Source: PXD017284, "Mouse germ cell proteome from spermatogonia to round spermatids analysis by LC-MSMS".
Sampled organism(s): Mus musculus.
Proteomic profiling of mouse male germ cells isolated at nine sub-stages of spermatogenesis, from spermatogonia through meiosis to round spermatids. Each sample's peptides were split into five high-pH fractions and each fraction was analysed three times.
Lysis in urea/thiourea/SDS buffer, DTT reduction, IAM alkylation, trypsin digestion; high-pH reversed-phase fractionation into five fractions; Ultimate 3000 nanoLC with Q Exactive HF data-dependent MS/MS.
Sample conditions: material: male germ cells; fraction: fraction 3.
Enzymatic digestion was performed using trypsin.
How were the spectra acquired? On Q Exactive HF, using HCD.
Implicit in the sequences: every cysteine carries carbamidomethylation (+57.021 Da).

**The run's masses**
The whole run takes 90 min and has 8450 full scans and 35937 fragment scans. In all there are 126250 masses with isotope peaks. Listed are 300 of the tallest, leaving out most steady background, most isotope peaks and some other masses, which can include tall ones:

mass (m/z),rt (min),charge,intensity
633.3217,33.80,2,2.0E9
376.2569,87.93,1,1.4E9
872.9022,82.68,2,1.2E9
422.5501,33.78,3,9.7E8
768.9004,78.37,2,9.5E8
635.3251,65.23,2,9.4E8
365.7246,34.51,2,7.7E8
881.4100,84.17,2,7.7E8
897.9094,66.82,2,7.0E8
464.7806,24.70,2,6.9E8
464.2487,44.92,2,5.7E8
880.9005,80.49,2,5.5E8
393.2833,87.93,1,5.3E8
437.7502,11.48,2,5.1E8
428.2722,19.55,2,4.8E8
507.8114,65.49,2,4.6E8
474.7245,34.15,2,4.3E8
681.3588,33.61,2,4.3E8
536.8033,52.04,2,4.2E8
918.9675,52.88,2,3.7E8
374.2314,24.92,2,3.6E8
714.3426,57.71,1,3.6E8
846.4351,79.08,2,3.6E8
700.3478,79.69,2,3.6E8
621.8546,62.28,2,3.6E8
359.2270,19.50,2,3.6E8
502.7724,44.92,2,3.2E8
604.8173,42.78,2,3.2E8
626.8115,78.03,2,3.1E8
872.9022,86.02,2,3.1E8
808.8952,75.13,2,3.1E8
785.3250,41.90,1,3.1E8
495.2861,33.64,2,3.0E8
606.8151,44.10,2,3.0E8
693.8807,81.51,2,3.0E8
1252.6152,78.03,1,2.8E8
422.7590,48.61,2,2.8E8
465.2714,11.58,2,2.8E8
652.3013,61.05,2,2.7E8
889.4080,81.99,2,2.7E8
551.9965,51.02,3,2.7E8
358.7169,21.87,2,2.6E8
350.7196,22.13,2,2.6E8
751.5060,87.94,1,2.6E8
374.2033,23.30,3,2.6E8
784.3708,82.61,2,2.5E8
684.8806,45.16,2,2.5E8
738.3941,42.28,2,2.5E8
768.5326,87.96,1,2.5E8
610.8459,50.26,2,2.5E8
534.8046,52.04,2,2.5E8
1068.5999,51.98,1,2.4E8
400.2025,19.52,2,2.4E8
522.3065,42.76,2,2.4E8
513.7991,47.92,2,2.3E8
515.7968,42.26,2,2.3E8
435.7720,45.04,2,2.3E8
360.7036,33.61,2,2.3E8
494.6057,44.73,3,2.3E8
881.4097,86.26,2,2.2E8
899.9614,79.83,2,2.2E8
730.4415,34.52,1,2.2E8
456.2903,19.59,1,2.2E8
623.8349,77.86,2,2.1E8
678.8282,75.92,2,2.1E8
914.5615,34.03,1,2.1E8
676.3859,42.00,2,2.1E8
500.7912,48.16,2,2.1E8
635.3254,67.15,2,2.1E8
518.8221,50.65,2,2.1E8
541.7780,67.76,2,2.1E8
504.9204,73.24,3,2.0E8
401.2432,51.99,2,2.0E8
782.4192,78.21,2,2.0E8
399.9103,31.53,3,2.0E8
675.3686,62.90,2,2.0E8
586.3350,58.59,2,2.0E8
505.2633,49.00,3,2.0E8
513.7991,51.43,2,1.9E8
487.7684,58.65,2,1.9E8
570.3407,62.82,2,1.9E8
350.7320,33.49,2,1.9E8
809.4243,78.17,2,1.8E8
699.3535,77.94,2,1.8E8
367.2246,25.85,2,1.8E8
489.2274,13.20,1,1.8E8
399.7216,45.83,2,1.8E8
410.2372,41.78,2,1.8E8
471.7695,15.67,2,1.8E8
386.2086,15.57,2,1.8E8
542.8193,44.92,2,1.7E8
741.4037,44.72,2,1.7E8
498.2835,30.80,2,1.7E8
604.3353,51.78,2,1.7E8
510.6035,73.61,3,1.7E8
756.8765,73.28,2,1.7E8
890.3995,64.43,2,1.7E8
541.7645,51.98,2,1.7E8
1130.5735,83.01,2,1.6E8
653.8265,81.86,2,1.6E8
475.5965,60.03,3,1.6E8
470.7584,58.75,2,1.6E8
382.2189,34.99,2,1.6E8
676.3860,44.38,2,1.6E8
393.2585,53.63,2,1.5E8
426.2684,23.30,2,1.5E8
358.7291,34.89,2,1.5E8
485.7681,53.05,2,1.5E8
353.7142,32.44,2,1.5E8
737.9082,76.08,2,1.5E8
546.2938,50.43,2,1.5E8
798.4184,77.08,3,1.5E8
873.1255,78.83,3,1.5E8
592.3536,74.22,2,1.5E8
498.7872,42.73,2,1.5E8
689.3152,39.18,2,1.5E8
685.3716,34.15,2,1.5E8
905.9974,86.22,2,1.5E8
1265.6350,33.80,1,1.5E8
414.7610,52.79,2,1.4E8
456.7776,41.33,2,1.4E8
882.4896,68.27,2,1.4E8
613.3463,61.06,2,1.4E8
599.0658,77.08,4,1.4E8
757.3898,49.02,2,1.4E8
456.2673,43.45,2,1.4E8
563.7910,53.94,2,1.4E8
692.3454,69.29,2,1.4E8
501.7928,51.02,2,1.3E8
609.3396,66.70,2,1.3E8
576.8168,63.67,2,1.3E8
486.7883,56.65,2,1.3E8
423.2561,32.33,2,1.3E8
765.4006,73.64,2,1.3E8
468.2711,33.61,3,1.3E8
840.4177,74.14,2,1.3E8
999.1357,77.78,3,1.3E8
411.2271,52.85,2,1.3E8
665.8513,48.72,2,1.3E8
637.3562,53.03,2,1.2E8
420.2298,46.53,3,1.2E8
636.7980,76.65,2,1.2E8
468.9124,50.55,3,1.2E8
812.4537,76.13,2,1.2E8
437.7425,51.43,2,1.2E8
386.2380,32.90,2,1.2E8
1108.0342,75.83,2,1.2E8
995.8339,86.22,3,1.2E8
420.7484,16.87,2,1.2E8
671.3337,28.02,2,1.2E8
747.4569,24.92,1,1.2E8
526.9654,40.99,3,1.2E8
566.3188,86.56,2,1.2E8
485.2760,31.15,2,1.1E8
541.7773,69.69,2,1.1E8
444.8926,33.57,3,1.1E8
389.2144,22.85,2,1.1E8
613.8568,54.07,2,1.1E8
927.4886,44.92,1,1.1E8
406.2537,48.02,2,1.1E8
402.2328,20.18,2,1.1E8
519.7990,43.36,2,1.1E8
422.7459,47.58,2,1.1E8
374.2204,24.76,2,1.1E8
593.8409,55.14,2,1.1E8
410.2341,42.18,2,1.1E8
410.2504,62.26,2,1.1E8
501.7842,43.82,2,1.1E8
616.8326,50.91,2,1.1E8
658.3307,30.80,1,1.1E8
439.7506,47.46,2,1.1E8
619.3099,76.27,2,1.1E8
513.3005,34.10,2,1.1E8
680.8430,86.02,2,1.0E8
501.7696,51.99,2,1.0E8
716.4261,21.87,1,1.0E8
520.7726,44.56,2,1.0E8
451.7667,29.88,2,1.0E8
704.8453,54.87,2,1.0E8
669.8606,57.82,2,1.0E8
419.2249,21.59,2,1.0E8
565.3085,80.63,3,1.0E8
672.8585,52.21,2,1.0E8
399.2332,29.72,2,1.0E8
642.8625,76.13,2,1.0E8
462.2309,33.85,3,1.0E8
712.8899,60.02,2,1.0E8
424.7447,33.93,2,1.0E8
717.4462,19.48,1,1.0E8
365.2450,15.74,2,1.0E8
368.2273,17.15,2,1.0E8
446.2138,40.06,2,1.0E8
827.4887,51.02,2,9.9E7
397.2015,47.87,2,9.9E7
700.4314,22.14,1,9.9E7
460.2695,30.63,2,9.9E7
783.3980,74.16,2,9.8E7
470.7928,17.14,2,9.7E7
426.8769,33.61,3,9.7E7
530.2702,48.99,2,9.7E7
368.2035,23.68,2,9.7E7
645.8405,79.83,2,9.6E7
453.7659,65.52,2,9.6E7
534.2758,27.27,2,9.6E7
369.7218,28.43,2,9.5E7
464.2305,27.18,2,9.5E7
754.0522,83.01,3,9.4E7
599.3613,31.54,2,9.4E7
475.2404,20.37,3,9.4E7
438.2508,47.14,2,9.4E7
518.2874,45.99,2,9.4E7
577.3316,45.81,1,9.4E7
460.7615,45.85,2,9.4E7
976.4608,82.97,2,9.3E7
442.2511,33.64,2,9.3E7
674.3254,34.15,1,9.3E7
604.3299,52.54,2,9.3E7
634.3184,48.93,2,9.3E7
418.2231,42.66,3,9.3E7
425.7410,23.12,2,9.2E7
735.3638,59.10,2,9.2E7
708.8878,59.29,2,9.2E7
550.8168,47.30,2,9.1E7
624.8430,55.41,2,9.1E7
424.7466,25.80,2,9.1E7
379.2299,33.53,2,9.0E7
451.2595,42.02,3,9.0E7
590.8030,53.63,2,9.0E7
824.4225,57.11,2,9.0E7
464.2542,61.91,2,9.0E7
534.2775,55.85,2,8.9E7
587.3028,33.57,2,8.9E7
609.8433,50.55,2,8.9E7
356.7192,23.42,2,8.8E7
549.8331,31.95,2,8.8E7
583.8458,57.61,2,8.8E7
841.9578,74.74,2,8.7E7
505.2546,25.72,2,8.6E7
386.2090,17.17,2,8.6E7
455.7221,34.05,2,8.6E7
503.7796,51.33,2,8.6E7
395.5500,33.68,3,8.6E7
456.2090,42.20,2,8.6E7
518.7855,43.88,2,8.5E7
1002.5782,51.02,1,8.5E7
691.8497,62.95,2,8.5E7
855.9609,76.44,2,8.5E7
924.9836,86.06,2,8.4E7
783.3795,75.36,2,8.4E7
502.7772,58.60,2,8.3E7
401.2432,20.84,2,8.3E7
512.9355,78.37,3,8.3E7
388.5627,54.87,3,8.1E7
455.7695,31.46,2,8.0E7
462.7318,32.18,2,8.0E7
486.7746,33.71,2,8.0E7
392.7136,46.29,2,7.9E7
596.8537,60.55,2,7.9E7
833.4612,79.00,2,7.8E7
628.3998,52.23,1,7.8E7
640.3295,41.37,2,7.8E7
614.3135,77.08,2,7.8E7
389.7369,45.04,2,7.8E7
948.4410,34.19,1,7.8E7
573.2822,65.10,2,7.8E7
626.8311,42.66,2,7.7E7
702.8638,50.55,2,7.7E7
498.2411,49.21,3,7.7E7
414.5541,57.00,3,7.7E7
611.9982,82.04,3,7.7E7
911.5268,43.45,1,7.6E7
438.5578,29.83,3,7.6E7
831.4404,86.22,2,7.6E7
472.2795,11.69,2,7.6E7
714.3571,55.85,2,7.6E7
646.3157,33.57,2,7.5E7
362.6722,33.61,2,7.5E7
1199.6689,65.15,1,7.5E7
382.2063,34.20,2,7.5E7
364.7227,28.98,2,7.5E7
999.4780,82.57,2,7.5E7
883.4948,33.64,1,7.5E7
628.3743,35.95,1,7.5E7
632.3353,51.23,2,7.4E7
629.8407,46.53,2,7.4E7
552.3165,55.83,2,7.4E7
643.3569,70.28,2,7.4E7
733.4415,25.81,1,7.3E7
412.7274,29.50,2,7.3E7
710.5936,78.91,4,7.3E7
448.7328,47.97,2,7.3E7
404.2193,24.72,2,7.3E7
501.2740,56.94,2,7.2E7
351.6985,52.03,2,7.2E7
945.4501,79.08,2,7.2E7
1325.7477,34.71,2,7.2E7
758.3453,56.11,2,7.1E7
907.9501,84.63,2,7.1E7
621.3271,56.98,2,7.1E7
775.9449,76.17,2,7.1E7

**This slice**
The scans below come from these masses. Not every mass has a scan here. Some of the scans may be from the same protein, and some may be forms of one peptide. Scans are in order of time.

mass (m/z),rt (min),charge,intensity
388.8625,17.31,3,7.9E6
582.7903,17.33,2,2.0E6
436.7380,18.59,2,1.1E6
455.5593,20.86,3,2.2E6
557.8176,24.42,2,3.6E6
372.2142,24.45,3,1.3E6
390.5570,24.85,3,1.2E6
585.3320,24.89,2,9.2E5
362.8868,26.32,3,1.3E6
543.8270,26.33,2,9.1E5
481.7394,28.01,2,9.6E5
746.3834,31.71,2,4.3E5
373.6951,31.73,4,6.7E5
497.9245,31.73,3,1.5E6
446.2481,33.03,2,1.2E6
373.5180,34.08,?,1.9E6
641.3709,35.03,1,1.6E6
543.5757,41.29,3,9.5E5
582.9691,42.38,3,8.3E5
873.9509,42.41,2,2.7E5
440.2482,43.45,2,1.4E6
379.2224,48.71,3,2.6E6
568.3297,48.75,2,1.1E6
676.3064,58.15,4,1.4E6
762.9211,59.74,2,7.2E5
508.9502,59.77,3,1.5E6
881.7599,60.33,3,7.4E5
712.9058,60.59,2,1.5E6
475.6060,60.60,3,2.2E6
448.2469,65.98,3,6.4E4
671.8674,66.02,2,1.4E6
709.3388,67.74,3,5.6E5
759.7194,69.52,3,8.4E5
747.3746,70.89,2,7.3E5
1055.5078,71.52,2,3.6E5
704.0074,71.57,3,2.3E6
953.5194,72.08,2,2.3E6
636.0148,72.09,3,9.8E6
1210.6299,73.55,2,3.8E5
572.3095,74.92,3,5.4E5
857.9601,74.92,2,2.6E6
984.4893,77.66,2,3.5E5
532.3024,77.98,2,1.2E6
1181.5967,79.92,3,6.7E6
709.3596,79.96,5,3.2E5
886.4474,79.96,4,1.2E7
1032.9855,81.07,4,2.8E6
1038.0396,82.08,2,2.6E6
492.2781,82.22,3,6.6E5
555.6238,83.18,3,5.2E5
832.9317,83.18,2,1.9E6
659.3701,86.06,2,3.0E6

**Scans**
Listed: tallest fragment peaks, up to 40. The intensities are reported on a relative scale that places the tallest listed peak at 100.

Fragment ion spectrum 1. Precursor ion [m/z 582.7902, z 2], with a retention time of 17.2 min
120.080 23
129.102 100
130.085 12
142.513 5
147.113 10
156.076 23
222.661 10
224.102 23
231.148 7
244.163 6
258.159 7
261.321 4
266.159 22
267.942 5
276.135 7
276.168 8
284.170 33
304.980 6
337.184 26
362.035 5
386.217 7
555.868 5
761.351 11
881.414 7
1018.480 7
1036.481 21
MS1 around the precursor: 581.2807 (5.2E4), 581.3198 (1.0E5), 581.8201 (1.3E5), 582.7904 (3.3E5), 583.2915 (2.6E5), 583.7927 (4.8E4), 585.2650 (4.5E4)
Candidate: KFQSFQDHK
Conf.: 99%
Assigned peaks:
- 129.102: y1-H2O
- 284.170: y2
- 120.080: Imm-F
- 266.159: y2-H2O
- 1036.481: y8
- 130.085: y1-NH3
- 761.351: y6
- 147.113: y1
- 276.168: b2
- 258.159: b2-H2O
- 1018.480: b8
- 881.414: b7
- 386.217: b3-H2O

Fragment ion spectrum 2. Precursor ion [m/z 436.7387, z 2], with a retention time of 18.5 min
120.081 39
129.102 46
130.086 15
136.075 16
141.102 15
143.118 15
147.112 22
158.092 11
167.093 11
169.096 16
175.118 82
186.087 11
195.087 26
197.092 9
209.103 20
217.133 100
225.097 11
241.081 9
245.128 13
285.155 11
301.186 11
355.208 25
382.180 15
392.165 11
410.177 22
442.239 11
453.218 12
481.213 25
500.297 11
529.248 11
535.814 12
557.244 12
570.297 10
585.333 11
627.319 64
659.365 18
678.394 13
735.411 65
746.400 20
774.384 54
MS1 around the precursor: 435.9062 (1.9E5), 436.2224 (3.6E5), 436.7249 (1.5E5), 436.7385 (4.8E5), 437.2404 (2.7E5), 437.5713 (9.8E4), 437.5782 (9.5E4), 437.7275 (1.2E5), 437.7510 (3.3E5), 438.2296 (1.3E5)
Candidate: HGQVYLR
Conf.: 95%
Assigned peaks:
- 175.118: y1
- 735.411: y6
- 195.087: b2
- 136.075: Imm-Y
- 678.394: y5
- 158.092: y1-NH3
- 285.155: internal-GQV
- 167.093: a2

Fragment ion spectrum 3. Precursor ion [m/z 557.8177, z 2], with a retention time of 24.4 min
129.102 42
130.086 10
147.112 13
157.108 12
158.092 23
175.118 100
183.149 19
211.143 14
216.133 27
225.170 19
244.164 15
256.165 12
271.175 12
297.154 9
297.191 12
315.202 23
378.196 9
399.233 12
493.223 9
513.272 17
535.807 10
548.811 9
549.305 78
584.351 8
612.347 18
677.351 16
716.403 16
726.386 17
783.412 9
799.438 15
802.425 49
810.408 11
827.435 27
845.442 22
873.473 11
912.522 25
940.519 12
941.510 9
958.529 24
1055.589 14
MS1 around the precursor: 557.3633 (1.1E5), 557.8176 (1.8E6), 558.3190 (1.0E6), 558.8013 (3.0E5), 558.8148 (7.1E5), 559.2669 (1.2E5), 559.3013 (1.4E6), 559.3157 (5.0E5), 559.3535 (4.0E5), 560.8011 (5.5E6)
Candidate: RLENVNTLR
Conf.: 99%
Assigned peaks:
- 175.118: y1
- 549.305: parent-NH3^2
- 827.435: b7
- 912.522: a8
- 958.529: y8
- 158.092: y1-NH3
- 845.442: y7
- 612.347: b5
- 726.386: b6
- 513.272: b4
- 716.403: y6
- 799.438: a7
- 399.233: b3
- 157.108: y1-H2O
- 271.175: y2-NH3
- 940.519: b8
- 810.408: b7-NH3
- 548.811: parent-H2O^2
- 941.510: y8-NH3
- 584.351: y5-H2O

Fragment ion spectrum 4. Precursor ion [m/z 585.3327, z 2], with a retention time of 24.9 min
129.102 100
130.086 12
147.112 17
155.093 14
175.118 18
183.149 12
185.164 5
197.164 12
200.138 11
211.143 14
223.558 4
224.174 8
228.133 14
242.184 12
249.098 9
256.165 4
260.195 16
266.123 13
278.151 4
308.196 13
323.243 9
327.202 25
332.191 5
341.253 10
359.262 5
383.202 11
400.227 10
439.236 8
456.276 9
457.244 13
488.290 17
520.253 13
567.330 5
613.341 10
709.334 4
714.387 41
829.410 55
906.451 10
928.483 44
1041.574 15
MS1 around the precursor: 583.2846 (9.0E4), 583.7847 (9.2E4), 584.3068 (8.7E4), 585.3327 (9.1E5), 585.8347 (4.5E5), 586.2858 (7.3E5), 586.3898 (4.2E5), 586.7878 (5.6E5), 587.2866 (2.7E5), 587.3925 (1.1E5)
Candidate: KLVN(deam)TVNPGAR
Conf.: 99%
Assigned peaks:
- 829.410: y8
- 928.483: y9
- 714.387: y7
- 175.118: y1
- 1041.574: y10
- 242.184: b2
- 383.202: y4-NH3
- 341.253: b3
- 613.341: y6
- 400.227: y4
- 456.276: b4
- 323.243: b3-H2O
- 224.174: b2-H2O

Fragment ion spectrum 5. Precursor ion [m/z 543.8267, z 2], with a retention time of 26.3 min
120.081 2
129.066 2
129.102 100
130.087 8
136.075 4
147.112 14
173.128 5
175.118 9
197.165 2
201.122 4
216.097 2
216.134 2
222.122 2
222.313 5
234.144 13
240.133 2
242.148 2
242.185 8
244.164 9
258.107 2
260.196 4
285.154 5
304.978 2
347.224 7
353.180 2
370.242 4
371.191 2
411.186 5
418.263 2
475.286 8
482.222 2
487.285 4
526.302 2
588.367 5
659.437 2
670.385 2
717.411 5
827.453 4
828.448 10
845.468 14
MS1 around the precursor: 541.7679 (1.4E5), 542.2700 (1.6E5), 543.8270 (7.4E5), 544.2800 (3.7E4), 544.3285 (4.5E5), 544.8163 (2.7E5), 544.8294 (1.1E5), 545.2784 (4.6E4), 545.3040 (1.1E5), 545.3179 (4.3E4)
Candidate: LKQEIGALSK
Conf.: 99%
Assigned peaks:
- 129.102: y1-H2O
- 147.112: y1
- 845.468: y8
- 234.144: y2
- 828.448: y8-NH3
- 475.286: y5
- 130.087: y1-NH3
- 242.185: b2
- 347.224: y3
- 588.367: y6
- 717.411: y7
- 487.285: y9^2
- 370.242: b3
- 827.453: y8-H2O
- 216.134: y2-H2O
- 371.191: internal-QEI
- 242.148: internal-IGA
- 418.263: y4
- 353.180: internal-QEI-H2O

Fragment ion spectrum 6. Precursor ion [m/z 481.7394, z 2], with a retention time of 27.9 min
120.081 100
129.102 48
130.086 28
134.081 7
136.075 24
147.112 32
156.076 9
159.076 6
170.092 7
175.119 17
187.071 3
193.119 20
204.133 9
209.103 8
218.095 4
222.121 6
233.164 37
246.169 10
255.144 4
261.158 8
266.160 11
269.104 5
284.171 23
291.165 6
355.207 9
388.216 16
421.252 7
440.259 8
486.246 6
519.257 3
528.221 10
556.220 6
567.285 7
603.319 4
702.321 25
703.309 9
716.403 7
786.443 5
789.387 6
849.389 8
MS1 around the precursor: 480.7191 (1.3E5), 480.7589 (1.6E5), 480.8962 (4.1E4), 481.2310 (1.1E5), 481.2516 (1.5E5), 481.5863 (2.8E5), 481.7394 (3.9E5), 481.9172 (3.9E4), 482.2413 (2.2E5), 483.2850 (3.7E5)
Candidate: LFSEMAHK
Conf.: 99%
Assigned peaks:
- 120.081: Imm-F
- 129.102: y1-H2O
- 233.164: a2
- 147.112: y1
- 130.086: y1-NH3
- 702.321: y6
- 284.171: y2
- 266.160: y2-H2O
- 355.207: y3
- 209.103: internal-AH
- 261.158: b2
- 849.389: y7
- 486.246: y4

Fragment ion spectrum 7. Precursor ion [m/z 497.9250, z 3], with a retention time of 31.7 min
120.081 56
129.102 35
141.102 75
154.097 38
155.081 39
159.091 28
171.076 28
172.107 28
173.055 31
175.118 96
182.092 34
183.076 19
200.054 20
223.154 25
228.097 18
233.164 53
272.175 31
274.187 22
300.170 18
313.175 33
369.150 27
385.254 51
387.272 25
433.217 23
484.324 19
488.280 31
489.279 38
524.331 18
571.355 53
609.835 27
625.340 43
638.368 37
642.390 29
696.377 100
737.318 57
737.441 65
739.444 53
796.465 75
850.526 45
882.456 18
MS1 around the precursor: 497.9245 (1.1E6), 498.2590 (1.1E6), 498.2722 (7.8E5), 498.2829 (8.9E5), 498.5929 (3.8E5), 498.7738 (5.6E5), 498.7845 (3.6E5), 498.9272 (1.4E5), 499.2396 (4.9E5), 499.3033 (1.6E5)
Candidate: GN(deam)TSGSHIVNHLVR
Conf.: 98%
Assigned peaks:
- 175.118: y1
- 737.441: y6
- 737.318: b8-H2O
- 850.526: y7
- 638.368: y5
- 173.055: b2
- 369.150: internal-SGSH
- 609.835: y11^2
- 387.272: y3
- 274.187: y2
- 524.331: y4

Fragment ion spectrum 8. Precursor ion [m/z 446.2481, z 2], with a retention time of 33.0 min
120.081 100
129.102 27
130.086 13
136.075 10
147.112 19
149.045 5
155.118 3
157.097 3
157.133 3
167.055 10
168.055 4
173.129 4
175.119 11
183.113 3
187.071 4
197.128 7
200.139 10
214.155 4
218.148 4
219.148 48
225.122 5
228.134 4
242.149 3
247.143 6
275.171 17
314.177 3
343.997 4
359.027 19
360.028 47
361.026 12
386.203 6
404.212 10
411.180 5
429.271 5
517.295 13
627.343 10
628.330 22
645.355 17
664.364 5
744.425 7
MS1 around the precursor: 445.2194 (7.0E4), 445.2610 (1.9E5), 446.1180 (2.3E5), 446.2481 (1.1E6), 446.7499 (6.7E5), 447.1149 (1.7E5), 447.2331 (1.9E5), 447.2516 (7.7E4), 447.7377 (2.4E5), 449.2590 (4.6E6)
Candidate: FVQLEGAK
Conf.: 99%
Assigned peaks:
- 120.081: Imm-F
- 219.148: a2
- 129.102: y1-H2O
- 628.330: y6-NH3
- 147.112: y1
- 275.171: y3
- 645.355: y6
- 517.295: y5
- 130.086: y1-NH3
- 200.139: y2-H2O
- 404.212: y4
- 627.343: y6-H2O
- 744.425: y7
- 247.143: b2
- 386.203: y4-H2O
- 187.071: internal-EG
- 218.148: y2
- 228.134: internal-VQ
- 214.155: internal-QL-CO
- 314.177: y6-H2O^2
- 242.149: internal-QL

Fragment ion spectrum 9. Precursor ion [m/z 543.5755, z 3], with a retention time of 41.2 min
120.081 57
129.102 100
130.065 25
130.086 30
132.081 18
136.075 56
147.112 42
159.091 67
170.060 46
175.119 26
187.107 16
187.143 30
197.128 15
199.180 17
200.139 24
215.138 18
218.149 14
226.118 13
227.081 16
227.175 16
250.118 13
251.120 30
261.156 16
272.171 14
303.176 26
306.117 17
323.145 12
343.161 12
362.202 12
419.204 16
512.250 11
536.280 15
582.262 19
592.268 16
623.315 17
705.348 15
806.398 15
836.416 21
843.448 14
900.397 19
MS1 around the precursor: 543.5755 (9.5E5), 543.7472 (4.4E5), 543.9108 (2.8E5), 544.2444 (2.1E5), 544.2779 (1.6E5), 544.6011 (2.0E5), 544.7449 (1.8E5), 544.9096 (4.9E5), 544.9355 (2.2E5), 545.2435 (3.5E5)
Candidate: QGHIYMEM(ox)NFTNK
Conf.: 50%
Alternatives: QGHIYM(ox)EMNFTNK, probability 35%
Localization is not certain.
Assigned peaks, assuming the first:
- 129.102: y1-H2O
- 120.081: Imm-F
- 136.075: Imm-Y
- 147.112: y1
- 130.086: y1-NH3
- 582.262: b5-NH3
- 306.117: b3-NH3
- 623.315: y5
- 261.156: y2
- 419.204: b4-NH3
- 362.202: y3
- 323.145: b3

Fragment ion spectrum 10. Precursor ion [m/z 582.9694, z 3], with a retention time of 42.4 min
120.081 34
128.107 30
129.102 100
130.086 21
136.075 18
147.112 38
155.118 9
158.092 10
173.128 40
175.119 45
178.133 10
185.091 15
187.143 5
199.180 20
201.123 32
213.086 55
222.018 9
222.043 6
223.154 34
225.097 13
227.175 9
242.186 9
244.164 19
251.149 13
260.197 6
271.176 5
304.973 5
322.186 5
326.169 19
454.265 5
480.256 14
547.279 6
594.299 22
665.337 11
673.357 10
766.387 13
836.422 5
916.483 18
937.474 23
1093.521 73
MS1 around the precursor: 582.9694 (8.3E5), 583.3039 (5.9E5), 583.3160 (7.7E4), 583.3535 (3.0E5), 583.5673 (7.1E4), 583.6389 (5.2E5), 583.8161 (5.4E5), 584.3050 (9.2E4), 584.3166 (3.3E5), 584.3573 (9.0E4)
Candidate: VTPDLKPTETANSAFR
Conf.: 99%
Assigned peaks:
- 1093.521: y10
- 175.119: y1
- 173.128: a2
- 120.081: Imm-F
- 201.123: b2
- 594.299: y5
- 326.169: internal-PDL
- 480.256: y4
- 766.387: y7
- 665.337: y6
- 158.092: y1-NH3
- 454.265: internal-PDLK
- 322.186: y2

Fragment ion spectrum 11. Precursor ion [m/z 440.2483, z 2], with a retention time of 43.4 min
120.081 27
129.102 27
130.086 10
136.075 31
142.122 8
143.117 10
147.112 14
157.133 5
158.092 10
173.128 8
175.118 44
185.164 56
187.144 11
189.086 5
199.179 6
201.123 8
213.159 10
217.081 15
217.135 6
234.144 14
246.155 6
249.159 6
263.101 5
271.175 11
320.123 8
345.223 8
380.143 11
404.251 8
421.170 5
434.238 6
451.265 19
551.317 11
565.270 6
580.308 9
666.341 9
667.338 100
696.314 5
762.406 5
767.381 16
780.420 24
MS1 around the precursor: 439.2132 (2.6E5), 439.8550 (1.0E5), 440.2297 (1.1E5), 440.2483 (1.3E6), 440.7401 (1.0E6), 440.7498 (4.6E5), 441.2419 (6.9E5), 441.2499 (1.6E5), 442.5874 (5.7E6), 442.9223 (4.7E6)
Candidate: VLSEYLR
Conf.: 99%
Assigned peaks:
- 667.338: y5
- 185.164: a2
- 175.118: y1
- 136.075: Imm-Y
- 780.420: y6
- 451.265: y3
- 217.081: internal-SE
- 271.175: y2-NH3
- 380.143: internal-SEY
- 213.159: b2
- 158.092: y1-NH3
- 580.308: y4
- 173.128: internal-LS-CO
- 201.123: internal-LS
- 434.238: y3-NH3
- 189.086: internal-SE-CO
- 762.406: y6-H2O

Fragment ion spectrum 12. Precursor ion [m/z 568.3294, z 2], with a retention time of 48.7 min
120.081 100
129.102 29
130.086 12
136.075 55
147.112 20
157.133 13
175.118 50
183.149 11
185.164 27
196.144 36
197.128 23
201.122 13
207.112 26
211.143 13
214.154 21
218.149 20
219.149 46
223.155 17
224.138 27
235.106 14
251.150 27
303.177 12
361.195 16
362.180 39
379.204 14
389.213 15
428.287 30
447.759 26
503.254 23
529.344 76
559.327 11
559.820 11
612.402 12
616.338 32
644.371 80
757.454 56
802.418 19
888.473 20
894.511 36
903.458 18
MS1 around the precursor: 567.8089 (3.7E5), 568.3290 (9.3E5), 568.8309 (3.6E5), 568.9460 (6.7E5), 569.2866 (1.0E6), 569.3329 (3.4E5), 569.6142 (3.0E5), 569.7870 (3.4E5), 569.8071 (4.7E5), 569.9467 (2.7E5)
Candidate: QLHLN(deam)QLIR
Conf.: 99%
Assigned peaks:
- 644.371: y5
- 529.344: y4
- 757.454: y6
- 175.118: y1
- 362.180: b3-NH3
- 894.511: y7
- 251.150: internal-LH
- 224.138: b2-H2O
- 447.759: y7^2
- 214.154: a2
- 223.155: internal-LH-CO
- 361.195: b3-H2O
- 379.204: b3
- 559.327: parent-H2O^2
- 559.820: parent-NH3^2

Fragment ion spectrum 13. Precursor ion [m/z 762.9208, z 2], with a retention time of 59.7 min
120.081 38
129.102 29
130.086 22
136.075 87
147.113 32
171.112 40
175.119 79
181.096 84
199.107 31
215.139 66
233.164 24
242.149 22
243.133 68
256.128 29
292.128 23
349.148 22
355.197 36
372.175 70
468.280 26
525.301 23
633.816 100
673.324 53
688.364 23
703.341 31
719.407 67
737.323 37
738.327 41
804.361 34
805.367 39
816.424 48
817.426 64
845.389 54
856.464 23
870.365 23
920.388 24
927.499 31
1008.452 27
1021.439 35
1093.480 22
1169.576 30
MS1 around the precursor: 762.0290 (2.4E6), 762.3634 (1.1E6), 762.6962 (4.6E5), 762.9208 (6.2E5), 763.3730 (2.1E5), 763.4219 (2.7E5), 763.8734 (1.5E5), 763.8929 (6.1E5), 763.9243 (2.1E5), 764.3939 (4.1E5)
Candidate: LEELLAHPTFQVK
Conf.: 99%
Assigned peaks:
- 372.175: b3
- 243.133: b2
- 719.407: y6
- 215.139: a2
- 120.081: Imm-F
- 147.113: y1
- 927.499: y8
- 129.102: y1-H2O
- 856.464: y7
- 130.086: y1-NH3
Likely also present: IPSAVGYQPTLATDMGTM(ox)QER, 3+, precursor 761.36. Ions: y1 175.119, b5 468.280, b6 525.301, b7 688.364, y6 737.323, b8 816.424

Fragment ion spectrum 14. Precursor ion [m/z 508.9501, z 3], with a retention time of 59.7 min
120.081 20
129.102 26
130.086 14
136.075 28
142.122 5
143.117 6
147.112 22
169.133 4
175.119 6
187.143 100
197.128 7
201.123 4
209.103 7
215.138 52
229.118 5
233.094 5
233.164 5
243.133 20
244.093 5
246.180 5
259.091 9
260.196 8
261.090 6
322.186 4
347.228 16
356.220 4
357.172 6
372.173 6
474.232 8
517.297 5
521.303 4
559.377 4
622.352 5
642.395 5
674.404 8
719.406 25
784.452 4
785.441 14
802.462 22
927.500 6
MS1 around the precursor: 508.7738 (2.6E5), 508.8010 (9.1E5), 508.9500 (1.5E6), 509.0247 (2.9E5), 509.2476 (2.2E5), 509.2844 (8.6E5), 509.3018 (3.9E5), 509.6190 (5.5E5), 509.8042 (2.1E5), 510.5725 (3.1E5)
The same neutral mass as scan 13, in a different charge state and at about the same time. The peaks in common include scan 13's b2, b3, y1, y6 and y8.
Candidate: LEELLAHPTFQVK
Conf.: 99%
Assigned peaks:
- 215.138: a2
- 129.102: y1-H2O
- 719.406: y6
- 147.112: y1
- 120.081: Imm-F
- 243.133: b2
- 130.086: y1-NH3
- 474.232: internal-PTFQ
- 927.500: y8
- 372.173: b3
- 246.180: y2
- 622.352: y5
- 322.186: internal-LAH
- 521.303: y4
Likely also present: TIQDLVSLK, 2+, precursor 508.80. Ions: y2 260.196, y3 347.228, y5 559.377, y6 674.404, y7 802.462

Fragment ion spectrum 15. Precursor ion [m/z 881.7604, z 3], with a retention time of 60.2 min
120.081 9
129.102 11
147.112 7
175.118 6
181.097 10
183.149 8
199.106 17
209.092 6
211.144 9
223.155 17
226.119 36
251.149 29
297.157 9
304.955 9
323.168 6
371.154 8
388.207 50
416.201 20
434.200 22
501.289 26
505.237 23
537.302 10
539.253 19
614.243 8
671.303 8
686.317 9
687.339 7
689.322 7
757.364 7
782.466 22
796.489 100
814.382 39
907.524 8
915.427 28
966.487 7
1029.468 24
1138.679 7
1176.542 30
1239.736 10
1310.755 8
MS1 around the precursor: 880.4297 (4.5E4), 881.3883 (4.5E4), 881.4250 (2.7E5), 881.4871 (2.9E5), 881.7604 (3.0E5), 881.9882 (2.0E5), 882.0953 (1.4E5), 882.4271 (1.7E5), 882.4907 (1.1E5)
Candidate: LHHIPIAPSADDQAFNTGAFGGYSR as its M+1 isotope
Conf.: 99%
Assigned peaks:
- 388.207: b3
- 814.382: y8
- 1176.542: y11
- 251.149: b2
- 915.427: y9
- 501.289: b4
- 1029.468: y10
- 782.466: b7
- 434.200: internal-AFNT
- 539.253: y5
- 223.155: a2
- 537.302: internal-PIAPSA
- 211.144: internal-IP
- 120.081: Imm-F
- 686.317: y6
- 183.149: internal-IP-CO
- 371.154: internal-PSAD
- 757.364: y7
- 175.118: y1

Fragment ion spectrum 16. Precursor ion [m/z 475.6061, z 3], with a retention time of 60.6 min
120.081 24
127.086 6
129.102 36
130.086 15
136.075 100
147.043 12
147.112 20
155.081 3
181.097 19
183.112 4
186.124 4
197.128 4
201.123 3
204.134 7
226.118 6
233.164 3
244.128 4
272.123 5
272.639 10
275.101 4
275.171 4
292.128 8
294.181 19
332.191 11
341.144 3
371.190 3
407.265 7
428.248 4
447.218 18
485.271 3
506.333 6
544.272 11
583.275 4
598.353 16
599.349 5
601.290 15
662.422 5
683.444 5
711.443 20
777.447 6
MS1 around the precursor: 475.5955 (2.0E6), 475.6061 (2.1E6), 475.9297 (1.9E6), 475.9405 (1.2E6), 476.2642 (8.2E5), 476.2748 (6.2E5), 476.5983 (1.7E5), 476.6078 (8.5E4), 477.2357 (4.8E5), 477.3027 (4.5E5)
Candidate: KGEILGLLGPDGAGK
Conf.: 99%
Assigned peaks:
- 129.102: y1-H2O
- 711.443: b7
- 147.112: y1
- 447.218: y5
- 598.353: b6
- 130.086: y1-NH3
- 601.290: y7
- 544.272: y6
- 332.191: y4
- 272.639: y6^2
- 204.134: y2
- 683.444: a7
- 275.171: y3
- 186.124: b2
- 428.248: b4
- 341.144: internal-PDGA

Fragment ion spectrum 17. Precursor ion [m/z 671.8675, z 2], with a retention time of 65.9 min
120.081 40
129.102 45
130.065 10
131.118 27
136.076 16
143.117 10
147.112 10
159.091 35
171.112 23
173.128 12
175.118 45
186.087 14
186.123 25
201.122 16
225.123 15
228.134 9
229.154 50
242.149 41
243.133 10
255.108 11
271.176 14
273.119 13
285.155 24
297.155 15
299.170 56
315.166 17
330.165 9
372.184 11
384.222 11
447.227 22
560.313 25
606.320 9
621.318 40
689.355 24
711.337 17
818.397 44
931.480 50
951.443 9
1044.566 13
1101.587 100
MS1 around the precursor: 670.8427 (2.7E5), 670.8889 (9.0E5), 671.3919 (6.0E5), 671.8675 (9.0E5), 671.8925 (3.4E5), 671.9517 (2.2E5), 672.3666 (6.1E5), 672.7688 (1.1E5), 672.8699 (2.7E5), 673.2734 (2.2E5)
Candidate: IQGLLEEIGNTR
Conf.: 99%
Assigned peaks:
- 1101.587: y10
- 299.170: b3
- 931.480: y8
- 175.118: y1
- 818.397: y7
- 242.149: b2
- 560.313: y5
- 689.355: y6
- 285.155: internal-IGN
- 171.112: internal-GL
- 447.227: y4
- 225.123: b2-NH3
- 186.087: internal-QG
- 271.176: a3
- 273.119: internal-GNT
- 1044.566: y9
- 255.108: internal-GNT-H2O
- 243.133: internal-LE
- 143.117: internal-GL-CO
- 606.320: y11-H2O^2

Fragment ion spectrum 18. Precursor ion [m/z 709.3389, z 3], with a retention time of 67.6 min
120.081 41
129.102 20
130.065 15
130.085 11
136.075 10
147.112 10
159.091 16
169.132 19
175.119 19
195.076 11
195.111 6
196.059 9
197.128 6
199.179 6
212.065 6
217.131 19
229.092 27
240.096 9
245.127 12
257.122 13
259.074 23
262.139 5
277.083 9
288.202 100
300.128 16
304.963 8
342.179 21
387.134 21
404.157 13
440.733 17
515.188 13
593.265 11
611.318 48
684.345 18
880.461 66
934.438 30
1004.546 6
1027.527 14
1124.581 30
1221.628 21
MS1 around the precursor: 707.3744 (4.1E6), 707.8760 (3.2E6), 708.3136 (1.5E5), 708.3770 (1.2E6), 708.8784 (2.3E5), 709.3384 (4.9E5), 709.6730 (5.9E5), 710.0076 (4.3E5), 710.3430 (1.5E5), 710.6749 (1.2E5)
Candidate: EM(ox)QQWSVPPFPVSGHDIR
Conf.: 90%
Assigned peaks:
- 288.202: y2
- 880.461: y8
- 611.318: y11^2
- 120.081: Imm-F
- 1124.581: y10
- 259.074: b2-H2O
- 342.179: internal-PPF
- 1221.628: y11
- 387.134: b3-H2O
- 175.119: y1
- 217.131: internal-PF-CO
- 169.132: internal-VP-CO
- 684.345: y6
- 440.733: y8^2
- 159.091: Imm-W
- 1027.527: y9
- 257.122: internal-QQ
- 404.157: internal-M(ox)QQ
- 515.188: b4-H2O
- 245.127: internal-PF
- 593.265: internal-PVSGHD
- 277.083: b2
- 195.111: internal-PP
- 197.128: internal-VP

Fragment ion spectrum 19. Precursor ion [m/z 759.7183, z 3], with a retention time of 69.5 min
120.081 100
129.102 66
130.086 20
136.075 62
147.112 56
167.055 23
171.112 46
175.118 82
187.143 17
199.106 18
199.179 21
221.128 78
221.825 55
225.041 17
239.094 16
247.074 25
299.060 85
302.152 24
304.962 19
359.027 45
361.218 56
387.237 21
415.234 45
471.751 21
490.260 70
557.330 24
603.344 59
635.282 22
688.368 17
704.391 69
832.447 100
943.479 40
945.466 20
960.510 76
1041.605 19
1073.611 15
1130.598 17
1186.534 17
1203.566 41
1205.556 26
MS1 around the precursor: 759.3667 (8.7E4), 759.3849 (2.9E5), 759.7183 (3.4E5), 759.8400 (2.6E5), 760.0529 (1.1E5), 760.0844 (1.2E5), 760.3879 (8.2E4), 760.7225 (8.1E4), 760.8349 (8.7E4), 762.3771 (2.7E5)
Candidate: KIDSLMQENSGLQQTLESVR as its M+1 isotope
Conf.: 98%
Assigned peaks:
- 832.447: y7
- 175.118: y1
- 960.510: y8
- 490.260: y4
- 704.391: y6
- 603.344: y5
- 361.218: y3
- 171.112: internal-GL
- 1203.566: b11
- 943.479: y8-NH3
- 557.330: b5
- 471.751: y8-H2O^2
- 945.466: b8
- 1186.534: b11-NH3
- 688.368: b6
- 1130.598: y10

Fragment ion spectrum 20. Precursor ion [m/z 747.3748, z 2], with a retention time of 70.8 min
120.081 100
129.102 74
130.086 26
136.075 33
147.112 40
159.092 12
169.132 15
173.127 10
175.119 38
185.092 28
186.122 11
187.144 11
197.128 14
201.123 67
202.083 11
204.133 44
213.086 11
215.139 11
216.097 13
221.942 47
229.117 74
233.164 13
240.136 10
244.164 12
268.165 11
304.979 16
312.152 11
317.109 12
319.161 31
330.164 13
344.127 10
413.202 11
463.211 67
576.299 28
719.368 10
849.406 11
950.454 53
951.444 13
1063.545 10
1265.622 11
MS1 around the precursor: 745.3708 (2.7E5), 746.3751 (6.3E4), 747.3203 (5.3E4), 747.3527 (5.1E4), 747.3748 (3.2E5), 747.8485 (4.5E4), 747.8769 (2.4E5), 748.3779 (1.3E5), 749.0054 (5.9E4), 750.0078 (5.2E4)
Candidate: VETTLTSWLGSN(deam)GK
Conf.: 99%
Assigned peaks:
- 129.102: y1-H2O
- 229.117: b2
- 201.123: a2
- 463.211: y5
- 950.454: y9
- 204.133: y2
- 147.112: y1
- 319.161: y3
- 576.299: y6
- 130.086: y1-NH3
- 197.128: internal-TL-H2O
- 330.164: b3
- 317.109: internal-GSN(deam)G
- 159.092: Imm-W
- 187.144: internal-TL-CO
- 413.202: b4-H2O
- 1265.622: y12
- 312.152: b3-H2O
- 849.406: y8
- 186.122: y2-H2O
- 215.139: internal-TL
- 1063.545: y10

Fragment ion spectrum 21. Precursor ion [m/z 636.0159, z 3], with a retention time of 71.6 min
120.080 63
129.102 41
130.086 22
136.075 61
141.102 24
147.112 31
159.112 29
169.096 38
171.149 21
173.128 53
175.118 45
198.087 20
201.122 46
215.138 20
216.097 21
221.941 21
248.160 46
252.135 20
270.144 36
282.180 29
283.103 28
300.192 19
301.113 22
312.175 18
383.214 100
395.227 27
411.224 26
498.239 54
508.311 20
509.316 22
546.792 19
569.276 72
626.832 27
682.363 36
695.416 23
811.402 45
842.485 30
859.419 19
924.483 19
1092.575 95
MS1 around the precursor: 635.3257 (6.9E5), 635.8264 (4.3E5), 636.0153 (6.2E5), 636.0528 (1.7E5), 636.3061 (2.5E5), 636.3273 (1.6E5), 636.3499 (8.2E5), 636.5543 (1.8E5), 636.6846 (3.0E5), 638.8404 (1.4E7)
Candidate: ISSVQSIVPALEIAN(deam)AHR
Conf.: 99%
Assigned peaks:
- 383.214: y3
- 1092.575: y10
- 569.276: y5
- 498.239: y4
- 173.128: a2
- 201.122: b2
- 175.118: y1
- 811.402: y7
- 169.096: internal-PA
- 682.363: y6
- 270.144: b3-H2O
- 282.180: internal-PAL
- 411.224: internal-PALE
- 141.102: internal-PA-CO
- 216.097: internal-QS
- 198.087: internal-QS-H2O
- 300.192: internal-SIV
- 546.792: y10^2
- 924.483: y8
- 312.175: y2

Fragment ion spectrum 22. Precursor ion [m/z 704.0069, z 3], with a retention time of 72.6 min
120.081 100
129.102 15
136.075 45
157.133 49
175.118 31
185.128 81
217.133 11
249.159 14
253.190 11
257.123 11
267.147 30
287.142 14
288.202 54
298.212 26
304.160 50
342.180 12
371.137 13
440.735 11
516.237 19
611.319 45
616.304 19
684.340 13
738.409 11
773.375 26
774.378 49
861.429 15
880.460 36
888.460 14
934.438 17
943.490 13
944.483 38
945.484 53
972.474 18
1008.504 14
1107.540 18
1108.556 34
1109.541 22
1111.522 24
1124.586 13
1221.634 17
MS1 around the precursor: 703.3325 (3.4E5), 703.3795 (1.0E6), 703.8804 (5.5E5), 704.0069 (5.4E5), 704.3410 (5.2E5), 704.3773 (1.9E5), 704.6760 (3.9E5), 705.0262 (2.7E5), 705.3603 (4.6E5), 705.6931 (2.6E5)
Compared with scan 18, this peptide measures about 16.00 Da lighter. Recurring here: scan 18's y1, y2, y6, y8, y8^2, y10, y11 and y11^2.
Candidate: EMQQWSVPPFPVSGHDIR
Conf.: 90%
Assigned peaks:
- 120.081: Imm-F
- 288.202: y2
- 611.319: y11^2
- 880.460: y8
- 175.118: y1
- 1221.634: y11
- 371.137: b3-H2O
- 1124.586: y10
- 684.340: y6
- 342.180: internal-PPF
- 440.735: y8^2

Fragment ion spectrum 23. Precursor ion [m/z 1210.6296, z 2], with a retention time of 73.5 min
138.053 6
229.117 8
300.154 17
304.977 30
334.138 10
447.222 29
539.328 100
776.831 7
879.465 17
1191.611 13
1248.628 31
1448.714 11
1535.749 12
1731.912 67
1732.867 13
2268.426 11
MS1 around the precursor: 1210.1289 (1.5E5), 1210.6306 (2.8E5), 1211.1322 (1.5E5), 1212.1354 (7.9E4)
Candidate: LDAFLQPVSSLGPSQPQDPAPVR as its M+1 isotope
Conf.: 90%
Assigned peaks:
- 539.328: y5
- 1731.912: y17
- 1248.628: y12
- 447.222: b4
- 300.154: b3
- 879.465: y8
- 1191.611: y11
- 334.138: internal-DAF
- 229.117: b2

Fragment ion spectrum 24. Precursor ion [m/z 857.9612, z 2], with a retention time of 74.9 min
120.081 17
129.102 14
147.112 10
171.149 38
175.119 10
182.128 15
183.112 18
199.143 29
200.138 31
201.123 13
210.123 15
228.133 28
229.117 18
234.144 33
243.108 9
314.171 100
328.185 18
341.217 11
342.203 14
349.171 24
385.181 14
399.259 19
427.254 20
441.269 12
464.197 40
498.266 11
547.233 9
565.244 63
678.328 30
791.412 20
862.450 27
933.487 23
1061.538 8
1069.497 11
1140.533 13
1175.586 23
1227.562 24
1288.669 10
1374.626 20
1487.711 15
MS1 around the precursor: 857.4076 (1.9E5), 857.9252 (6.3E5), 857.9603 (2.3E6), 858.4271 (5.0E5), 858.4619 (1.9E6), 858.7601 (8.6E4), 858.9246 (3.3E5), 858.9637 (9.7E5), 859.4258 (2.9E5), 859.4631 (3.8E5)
Candidate: VVDLLNQAALITN(deam)DSK
Conf.: 99%
Assigned peaks:
- 314.171: b3
- 565.244: y5
- 464.197: y4
- 171.149: a2
- 234.144: y2
- 200.138: internal-LN-CO
- 678.328: y6
- 199.143: b2
- 228.133: internal-LN
- 862.450: y8
- 349.171: y3
- 1175.586: y11
- 933.487: y9
- 427.254: b4
- 791.412: y7
- 399.259: a4
- 229.117: internal-DL
- 328.185: internal-VDL
- 129.102: y1-H2O
- 342.203: internal-DLL
- 385.181: internal-NQAA
- 201.123: internal-DL-CO
- 441.269: internal-VDLL
- 341.217: internal-LLN
- 147.112: y1
- 1288.669: y12
- 243.108: internal-NQ
- 547.233: y5-H2O
- 1061.538: y10

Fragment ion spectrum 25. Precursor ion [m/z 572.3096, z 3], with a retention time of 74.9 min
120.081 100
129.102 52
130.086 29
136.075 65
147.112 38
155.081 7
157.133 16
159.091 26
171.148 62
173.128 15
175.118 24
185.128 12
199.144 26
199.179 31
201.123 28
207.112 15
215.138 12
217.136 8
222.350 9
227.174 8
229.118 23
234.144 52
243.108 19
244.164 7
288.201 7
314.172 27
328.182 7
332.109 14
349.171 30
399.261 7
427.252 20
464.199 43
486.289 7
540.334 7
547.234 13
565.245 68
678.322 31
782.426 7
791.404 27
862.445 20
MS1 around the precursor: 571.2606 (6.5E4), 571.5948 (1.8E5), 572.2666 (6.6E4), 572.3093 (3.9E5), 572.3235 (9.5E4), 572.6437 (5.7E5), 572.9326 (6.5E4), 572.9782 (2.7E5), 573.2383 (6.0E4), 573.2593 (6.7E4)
The same neutral mass as scan 24, in a different charge state and at about the same time. Recurring here: scan 24's y1, y2, y3, y4, y5, y6, y7 and y8.
Candidate: VVDLLNQAALITN(deam)DSK
Conf.: 99%
Assigned peaks:
- 565.245: y5
- 171.148: a2
- 234.144: y2
- 129.102: y1-H2O
- 464.199: y4
- 147.112: y1
- 199.179: internal-LL-CO
- 678.322: y6
- 349.171: y3
- 130.086: y1-NH3
- 201.123: internal-DL-CO
- 314.172: b3
- 791.404: y7
- 199.144: b2
- 229.118: internal-DL
- 862.445: y8
- 427.252: b4
- 243.108: internal-NQ
- 157.133: internal-AL-CO
- 332.109: internal-TN(deam)D
- 547.234: y5-H2O
- 185.128: internal-AL
- 215.138: internal-IT
- 227.174: internal-LL
- 540.334: b5
- 399.261: a4
- 782.426: b7

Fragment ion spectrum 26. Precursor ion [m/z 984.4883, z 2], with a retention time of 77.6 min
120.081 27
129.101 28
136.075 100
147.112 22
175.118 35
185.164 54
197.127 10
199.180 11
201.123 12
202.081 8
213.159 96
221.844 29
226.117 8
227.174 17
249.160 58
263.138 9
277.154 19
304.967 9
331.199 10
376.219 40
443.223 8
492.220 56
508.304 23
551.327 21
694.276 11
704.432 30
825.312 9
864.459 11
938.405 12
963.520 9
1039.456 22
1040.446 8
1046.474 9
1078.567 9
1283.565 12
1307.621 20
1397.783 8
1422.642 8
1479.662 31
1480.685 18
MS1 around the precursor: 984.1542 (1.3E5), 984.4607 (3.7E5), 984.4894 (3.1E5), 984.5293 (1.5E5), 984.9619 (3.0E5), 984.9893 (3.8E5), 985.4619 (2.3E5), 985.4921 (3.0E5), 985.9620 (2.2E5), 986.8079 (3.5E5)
Candidate: IVYIGDGGN(deam)DVCPVTFLK
Conf.: 95%
Assigned peaks:
- 136.075: Imm-Y
- 213.159: b2
- 249.160: internal-YI-CO
- 185.164: a2
- 376.219: b3
- 1479.662: y14
- 704.432: y6
- 129.101: y1-H2O
- 120.081: Imm-F
- 508.304: y4
- 147.112: y1
- 1307.621: y12
- 277.154: internal-YI
- 201.123: internal-VT
- 864.459: y7
- 197.127: internal-PV
- 263.138: internal-VY
- 1078.567: y9
- 963.520: y8
- 1422.642: y13

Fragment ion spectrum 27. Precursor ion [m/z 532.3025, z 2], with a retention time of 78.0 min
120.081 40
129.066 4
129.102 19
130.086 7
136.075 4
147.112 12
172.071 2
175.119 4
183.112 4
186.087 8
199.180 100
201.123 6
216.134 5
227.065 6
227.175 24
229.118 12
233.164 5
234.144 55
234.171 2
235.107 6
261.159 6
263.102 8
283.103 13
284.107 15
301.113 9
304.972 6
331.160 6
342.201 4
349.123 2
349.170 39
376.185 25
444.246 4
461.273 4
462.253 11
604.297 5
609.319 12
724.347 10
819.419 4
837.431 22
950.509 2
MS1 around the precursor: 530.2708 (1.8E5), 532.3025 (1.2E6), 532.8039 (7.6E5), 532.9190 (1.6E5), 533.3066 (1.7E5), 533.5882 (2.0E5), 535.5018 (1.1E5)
Candidate: LILDFLN(deam)SK
Conf.: 99%
Assigned peaks:
- 199.180: a2
- 234.144: y2
- 120.081: Imm-F
- 349.170: y3
- 376.185: internal-LDF
- 227.175: b2
- 837.431: y7
- 129.102: y1-H2O
- 229.118: internal-LD
- 609.319: y5
- 147.112: y1
- 462.253: y4
- 724.347: y6
- 263.102: internal-DF
- 130.086: y1-NH3
- 261.159: internal-FL
- 235.107: internal-DF-CO
- 201.123: internal-LD-CO
- 331.160: y3-H2O
- 233.164: internal-FL-CO
- 216.134: y2-H2O
- 819.419: y7-H2O
- 342.201: internal-ILD
- 444.246: y4-H2O
- 950.509: y8

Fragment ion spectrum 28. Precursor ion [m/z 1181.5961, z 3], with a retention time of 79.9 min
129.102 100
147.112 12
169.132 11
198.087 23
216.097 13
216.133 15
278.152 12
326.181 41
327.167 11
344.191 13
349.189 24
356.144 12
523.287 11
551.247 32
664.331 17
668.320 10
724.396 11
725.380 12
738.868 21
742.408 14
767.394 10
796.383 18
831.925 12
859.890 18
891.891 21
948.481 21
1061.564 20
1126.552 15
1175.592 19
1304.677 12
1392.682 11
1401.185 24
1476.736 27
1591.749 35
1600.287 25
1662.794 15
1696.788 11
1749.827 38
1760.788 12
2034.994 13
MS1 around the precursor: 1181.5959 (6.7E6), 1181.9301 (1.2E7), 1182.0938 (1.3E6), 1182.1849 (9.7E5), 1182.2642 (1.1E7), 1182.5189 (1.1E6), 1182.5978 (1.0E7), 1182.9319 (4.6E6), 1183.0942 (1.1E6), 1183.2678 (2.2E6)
Candidate: QSKPVTTPEEIAQVATISAN(deam)GDKDIGNIISDAMK
Conf.: 90%
Assigned peaks:
- 129.102: y1-H2O
- 326.181: b3-H2O
- 1749.827: y17
- 1591.749: y15
- 551.247: y5
- 1476.736: y14
- 1600.287: y31^2
- 1401.185: y27^2
- 349.189: y3
- 198.087: b2-H2O
- 738.868: y14^2
- 948.481: y9
- 1061.564: y10
- 1175.592: parent-H2O^3
- 796.383: y15^2
- 664.331: y6
- 1662.794: y16
- 216.133: internal-SK
- 742.408: b7
- 216.097: b2
- 344.191: b3
- 2034.994: y20
- 356.144: internal-PEE
- 1304.677: y12
- 725.380: b7-NH3
- 147.112: y1
- 278.152: y2
- 1392.682: b13-NH3
- 724.396: b7-H2O
- 327.167: b3-NH3
- 523.287: b5-NH3
- 668.320: internal-PEEIAQ

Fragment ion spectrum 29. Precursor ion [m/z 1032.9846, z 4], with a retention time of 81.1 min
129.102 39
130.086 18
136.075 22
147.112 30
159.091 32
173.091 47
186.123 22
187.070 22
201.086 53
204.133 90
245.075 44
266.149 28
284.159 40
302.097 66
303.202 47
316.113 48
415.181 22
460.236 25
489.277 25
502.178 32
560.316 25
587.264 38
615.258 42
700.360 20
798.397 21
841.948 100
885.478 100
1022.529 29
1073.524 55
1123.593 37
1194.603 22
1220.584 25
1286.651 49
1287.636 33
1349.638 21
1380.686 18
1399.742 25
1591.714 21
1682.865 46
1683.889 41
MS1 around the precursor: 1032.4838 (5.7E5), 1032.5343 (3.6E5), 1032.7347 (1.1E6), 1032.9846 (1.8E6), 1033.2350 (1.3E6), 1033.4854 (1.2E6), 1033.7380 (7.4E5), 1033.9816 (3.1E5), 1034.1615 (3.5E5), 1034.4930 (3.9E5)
Candidate: GEEGLDYGGLAREWFFLLSHEVLNPM(ox)YCLFEYAGK as its M+2 isotope
Conf.: 50%
Alternatives: GEEGLDYGGIAREWFFLLSHEVLNPM(ox)YCLFEYAGK as its M+2 isotope, probability 5%
Mass alone cannot separate the I and L versions.
Assigned peaks, assuming the first:
- 204.133: y2
- 316.113: b3
- 129.102: y1-H2O
- 159.091: Imm-W
- 147.112: y1
- 187.070: b2
- 186.123: y2-H2O
- 136.075: Imm-Y
- 130.086: y1-NH3

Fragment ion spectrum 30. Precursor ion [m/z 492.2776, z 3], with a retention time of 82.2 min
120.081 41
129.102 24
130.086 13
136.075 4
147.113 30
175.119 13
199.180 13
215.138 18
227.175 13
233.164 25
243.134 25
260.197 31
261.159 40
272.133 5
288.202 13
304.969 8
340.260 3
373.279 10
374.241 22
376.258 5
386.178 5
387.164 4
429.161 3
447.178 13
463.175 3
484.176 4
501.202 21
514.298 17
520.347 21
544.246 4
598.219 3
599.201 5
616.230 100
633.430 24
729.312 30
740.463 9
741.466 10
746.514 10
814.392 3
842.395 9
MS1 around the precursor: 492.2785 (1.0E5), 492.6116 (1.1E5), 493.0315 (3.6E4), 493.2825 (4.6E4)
Candidate: RDNN(deam)DLLLFILK
Conf.: 65%
Alternatives: RDN(deam)NDLLLFILK, probability 30%
Localization is not certain.
Assigned peaks, assuming the first:
- 616.230: b5
- 120.081: Imm-F
- 261.159: internal-LF
- 260.197: y2
- 147.113: y1
- 729.312: b6
- 233.164: internal-LF-CO
- 129.102: y1-H2O
- 633.430: y5
- 374.241: internal-LLF
- 501.202: b4
- 520.347: y4
- 199.180: internal-LL-CO
- 227.175: internal-LL
- 130.086: y1-NH3
- 373.279: y3
- 746.514: y6
- 842.395: b7
- 272.133: b2
- 386.178: b3
- 599.201: b5-NH3
- 484.176: b4-NH3
- 598.219: b5-H2O
- 340.260: internal-LLL

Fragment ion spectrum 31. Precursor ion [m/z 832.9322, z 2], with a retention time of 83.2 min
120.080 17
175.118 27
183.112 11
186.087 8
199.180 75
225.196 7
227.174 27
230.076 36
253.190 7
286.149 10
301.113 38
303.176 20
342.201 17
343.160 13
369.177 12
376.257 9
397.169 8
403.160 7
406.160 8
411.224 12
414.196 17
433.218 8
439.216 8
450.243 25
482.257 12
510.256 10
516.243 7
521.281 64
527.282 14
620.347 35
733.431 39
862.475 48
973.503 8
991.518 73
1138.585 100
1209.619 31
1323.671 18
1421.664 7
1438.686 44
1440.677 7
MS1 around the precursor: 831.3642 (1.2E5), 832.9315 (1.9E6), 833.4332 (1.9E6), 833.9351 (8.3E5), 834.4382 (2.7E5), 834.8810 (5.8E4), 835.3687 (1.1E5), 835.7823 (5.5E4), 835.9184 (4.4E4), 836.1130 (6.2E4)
Candidate: LLN(deam)NAFEELVAFQR
Conf.: 99%
Assigned peaks:
- 1138.585: y9
- 199.180: a2
- 991.518: y8
- 521.281: y4
- 862.475: y7
- 1438.686: y12
- 733.431: y6
- 301.113: internal-N(deam)NA
- 230.076: internal-N(deam)N
- 620.347: y5
- 1209.619: y10
- 227.174: b2
- 175.118: y1
- 450.243: y3
- 303.176: y2
- 1323.671: y11
- 414.196: internal-LN(deam)NA
- 120.080: Imm-F
- 342.201: b3
- 527.282: b5
- 343.160: internal-LN(deam)N
- 510.256: b5-NH3
- 286.149: y2-NH3
- 439.216: b4-NH3
- 406.160: internal-FEE
- 973.503: y8-H2O
- 186.087: internal-NA
- 433.218: y3-NH3
- 1421.664: y12-NH3

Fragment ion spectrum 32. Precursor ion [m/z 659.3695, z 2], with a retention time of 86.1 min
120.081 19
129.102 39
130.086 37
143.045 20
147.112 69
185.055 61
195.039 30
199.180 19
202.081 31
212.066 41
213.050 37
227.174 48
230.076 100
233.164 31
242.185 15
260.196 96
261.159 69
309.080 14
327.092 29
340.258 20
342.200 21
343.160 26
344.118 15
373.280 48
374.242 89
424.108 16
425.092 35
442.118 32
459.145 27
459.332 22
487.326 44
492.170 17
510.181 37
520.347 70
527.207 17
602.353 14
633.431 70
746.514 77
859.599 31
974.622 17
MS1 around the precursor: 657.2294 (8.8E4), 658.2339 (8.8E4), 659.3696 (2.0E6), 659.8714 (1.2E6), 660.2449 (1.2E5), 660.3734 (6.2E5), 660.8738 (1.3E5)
Candidate: DNNDLLLFILK
Conf.: 99%
Assigned peaks:
- 230.076: b2
- 260.196: y2
- 374.242: internal-LLF
- 746.514: y6
- 520.347: y4
- 633.431: y5
- 261.159: internal-LF
- 147.112: y1
- 373.280: y3
- 227.174: internal-LL
- 487.326: internal-LLLF
- 212.066: b2-H2O
- 129.102: y1-H2O
- 213.050: b2-NH3
- 130.086: y1-NH3
- 442.118: b4-NH3
- 233.164: internal-LF-CO
- 859.599: y7
- 202.081: a2
- 327.092: b3-NH3
- 459.145: b4
- 343.160: internal-NDL
- 342.200: internal-DLL
- 340.258: internal-LLL
- 199.180: internal-LL-CO
- 120.081: Imm-F
- 974.622: y8
- 242.185: y2-H2O
- 344.118: b3

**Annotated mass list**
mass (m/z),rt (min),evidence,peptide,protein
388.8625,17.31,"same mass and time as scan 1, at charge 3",KFQSFQDHK,Frg1
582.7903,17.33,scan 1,KFQSFQDHK,Frg1
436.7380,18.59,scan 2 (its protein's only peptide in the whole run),HGQVYLR,Rassf1 (rests on one peptide)
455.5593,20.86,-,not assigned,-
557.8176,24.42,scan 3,RLENVNTLR,Nub1
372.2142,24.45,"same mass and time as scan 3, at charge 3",RLENVNTLR,Nub1
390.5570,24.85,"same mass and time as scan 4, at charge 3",KLVN(deam)TVNPGAR,Upf1
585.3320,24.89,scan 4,KLVN(deam)TVNPGAR,Upf1
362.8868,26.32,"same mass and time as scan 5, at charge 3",LKQEIGALSK,Cenpe
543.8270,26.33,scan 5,LKQEIGALSK,Cenpe
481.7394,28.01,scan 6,LFSEMAHK,Cenpe
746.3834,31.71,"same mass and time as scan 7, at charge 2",GN(deam)TSGSHIVNHLVR,Upf1
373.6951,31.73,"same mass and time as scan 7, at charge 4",GN(deam)TSGSHIVNHLVR,Upf1
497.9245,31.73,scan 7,GN(deam)TSGSHIVNHLVR,Upf1
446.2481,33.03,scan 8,FVQLEGAK,Noc4l
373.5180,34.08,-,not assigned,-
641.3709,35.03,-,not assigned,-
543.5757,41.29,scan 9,QGHIYMEM(ox)NFTNK (site uncertain),Ap2b1
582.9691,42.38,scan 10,VTPDLKPTETANSAFR,Nfrkb
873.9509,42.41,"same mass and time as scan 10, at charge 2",VTPDLKPTETANSAFR,Nfrkb
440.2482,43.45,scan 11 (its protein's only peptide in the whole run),VLSEYLR,Phospho1 (rests on one peptide)
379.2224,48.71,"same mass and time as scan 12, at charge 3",QLHLN(deam)QLIR,Mcm2
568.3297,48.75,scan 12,QLHLN(deam)QLIR,Mcm2
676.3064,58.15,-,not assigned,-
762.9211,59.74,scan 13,LEELLAHPTFQVK,Noc4l
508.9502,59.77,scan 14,LEELLAHPTFQVK,Noc4l
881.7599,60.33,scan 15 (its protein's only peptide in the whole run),LHHIPIAPSADDQAFNTGAFGGYSR as its M+1 isotope,Atf7ip2 (rests on one peptide)
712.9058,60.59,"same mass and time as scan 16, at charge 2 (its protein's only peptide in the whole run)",KGEILGLLGPDGAGK,Abca6 (rests on one peptide)
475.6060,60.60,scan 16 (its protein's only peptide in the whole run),KGEILGLLGPDGAGK,Abca6 (rests on one peptide)
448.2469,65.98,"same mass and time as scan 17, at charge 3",IQGLLEEIGNTR,Cenpe
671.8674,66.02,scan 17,IQGLLEEIGNTR,Cenpe
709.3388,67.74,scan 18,EM(ox)QQWSVPPFPVSGHDIR,Trnt1
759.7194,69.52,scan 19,KIDSLMQENSGLQQTLESVR as its M+1 isotope,Cenpe
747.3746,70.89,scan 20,VETTLTSWLGSN(deam)GK,TCAIM
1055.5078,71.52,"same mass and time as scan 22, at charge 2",EMQQWSVPPFPVSGHDIR,Trnt1
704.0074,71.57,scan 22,EMQQWSVPPFPVSGHDIR,Trnt1
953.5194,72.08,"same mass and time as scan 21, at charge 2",ISSVQSIVPALEIAN(deam)AHR,Hspd1
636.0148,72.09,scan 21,ISSVQSIVPALEIAN(deam)AHR,Hspd1
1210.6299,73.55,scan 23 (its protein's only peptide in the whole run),LDAFLQPVSSLGPSQPQDPAPVR as its M+1 isotope,Mlh1 (rests on one peptide)
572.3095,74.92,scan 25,VVDLLNQAALITN(deam)DSK,Sympk
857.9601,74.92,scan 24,VVDLLNQAALITN(deam)DSK,Sympk
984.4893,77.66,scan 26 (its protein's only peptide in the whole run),IVYIGDGGN(deam)DVCPVTFLK,Phospho2 (rests on one peptide)
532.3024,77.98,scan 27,LILDFLN(deam)SK,Wdr47
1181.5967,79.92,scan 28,QSKPVTTPEEIAQVATISAN(deam)GDKDIGNIISDAMK,Hspd1
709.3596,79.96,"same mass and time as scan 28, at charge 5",QSKPVTTPEEIAQVATISAN(deam)GDKDIGNIISDAMK,Hspd1
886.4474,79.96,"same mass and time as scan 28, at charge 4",QSKPVTTPEEIAQVATISAN(deam)GDKDIGNIISDAMK,Hspd1
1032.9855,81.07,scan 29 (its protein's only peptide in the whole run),GEEGLDYGGLAREWFFLLSHEVLNPM(ox)YCLFEYAGK as its M+2 isotope (uncertain),"Wwp1 (or a close relative), if the peptide is right (rests on one peptide)"
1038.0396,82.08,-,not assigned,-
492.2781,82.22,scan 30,RDNN(deam)DLLLFILK (site uncertain),Mcm2
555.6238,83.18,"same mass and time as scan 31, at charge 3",LLN(deam)NAFEELVAFQR,Mcm3
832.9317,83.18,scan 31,LLN(deam)NAFEELVAFQR,Mcm3
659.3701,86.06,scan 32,DNNDLLLFILK,Mcm2

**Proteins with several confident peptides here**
- Scans 4 and 7: 2 peptides of Regulator of nonsense transcripts 1 (Upf1, Q9EPU0). These scans cover residues 144-157 and 924-934 of its 1124 residues.
- Scans 5, 6, 17 and 19: 4 peptides of Centromere-associated protein E (Cenpe, Q6RT24). These scans cover residues 780-787, 791-802, 843-852 and 1039-1058 of its 2474 residues.
- Scans 8, 13 and 14: 2 peptides of Nucleolar complex protein 4 homolog (Noc4l, Q8BHY2). These scans cover residues 103-115 and 125-132 of its 516 residues.
- Scans 12, 30 and 32: 3 peptides of DNA replication licensing factor MCM2 (Mcm2, P97310). These scans cover residues 299-307 and 826-837 of its 904 residues.
- Scans 21 and 28: 2 peptides of 60 kDa heat shock protein, mitochondrial (Hspd1, P63038). These scans cover residues 158-191 and 251-268 of its 573 residues.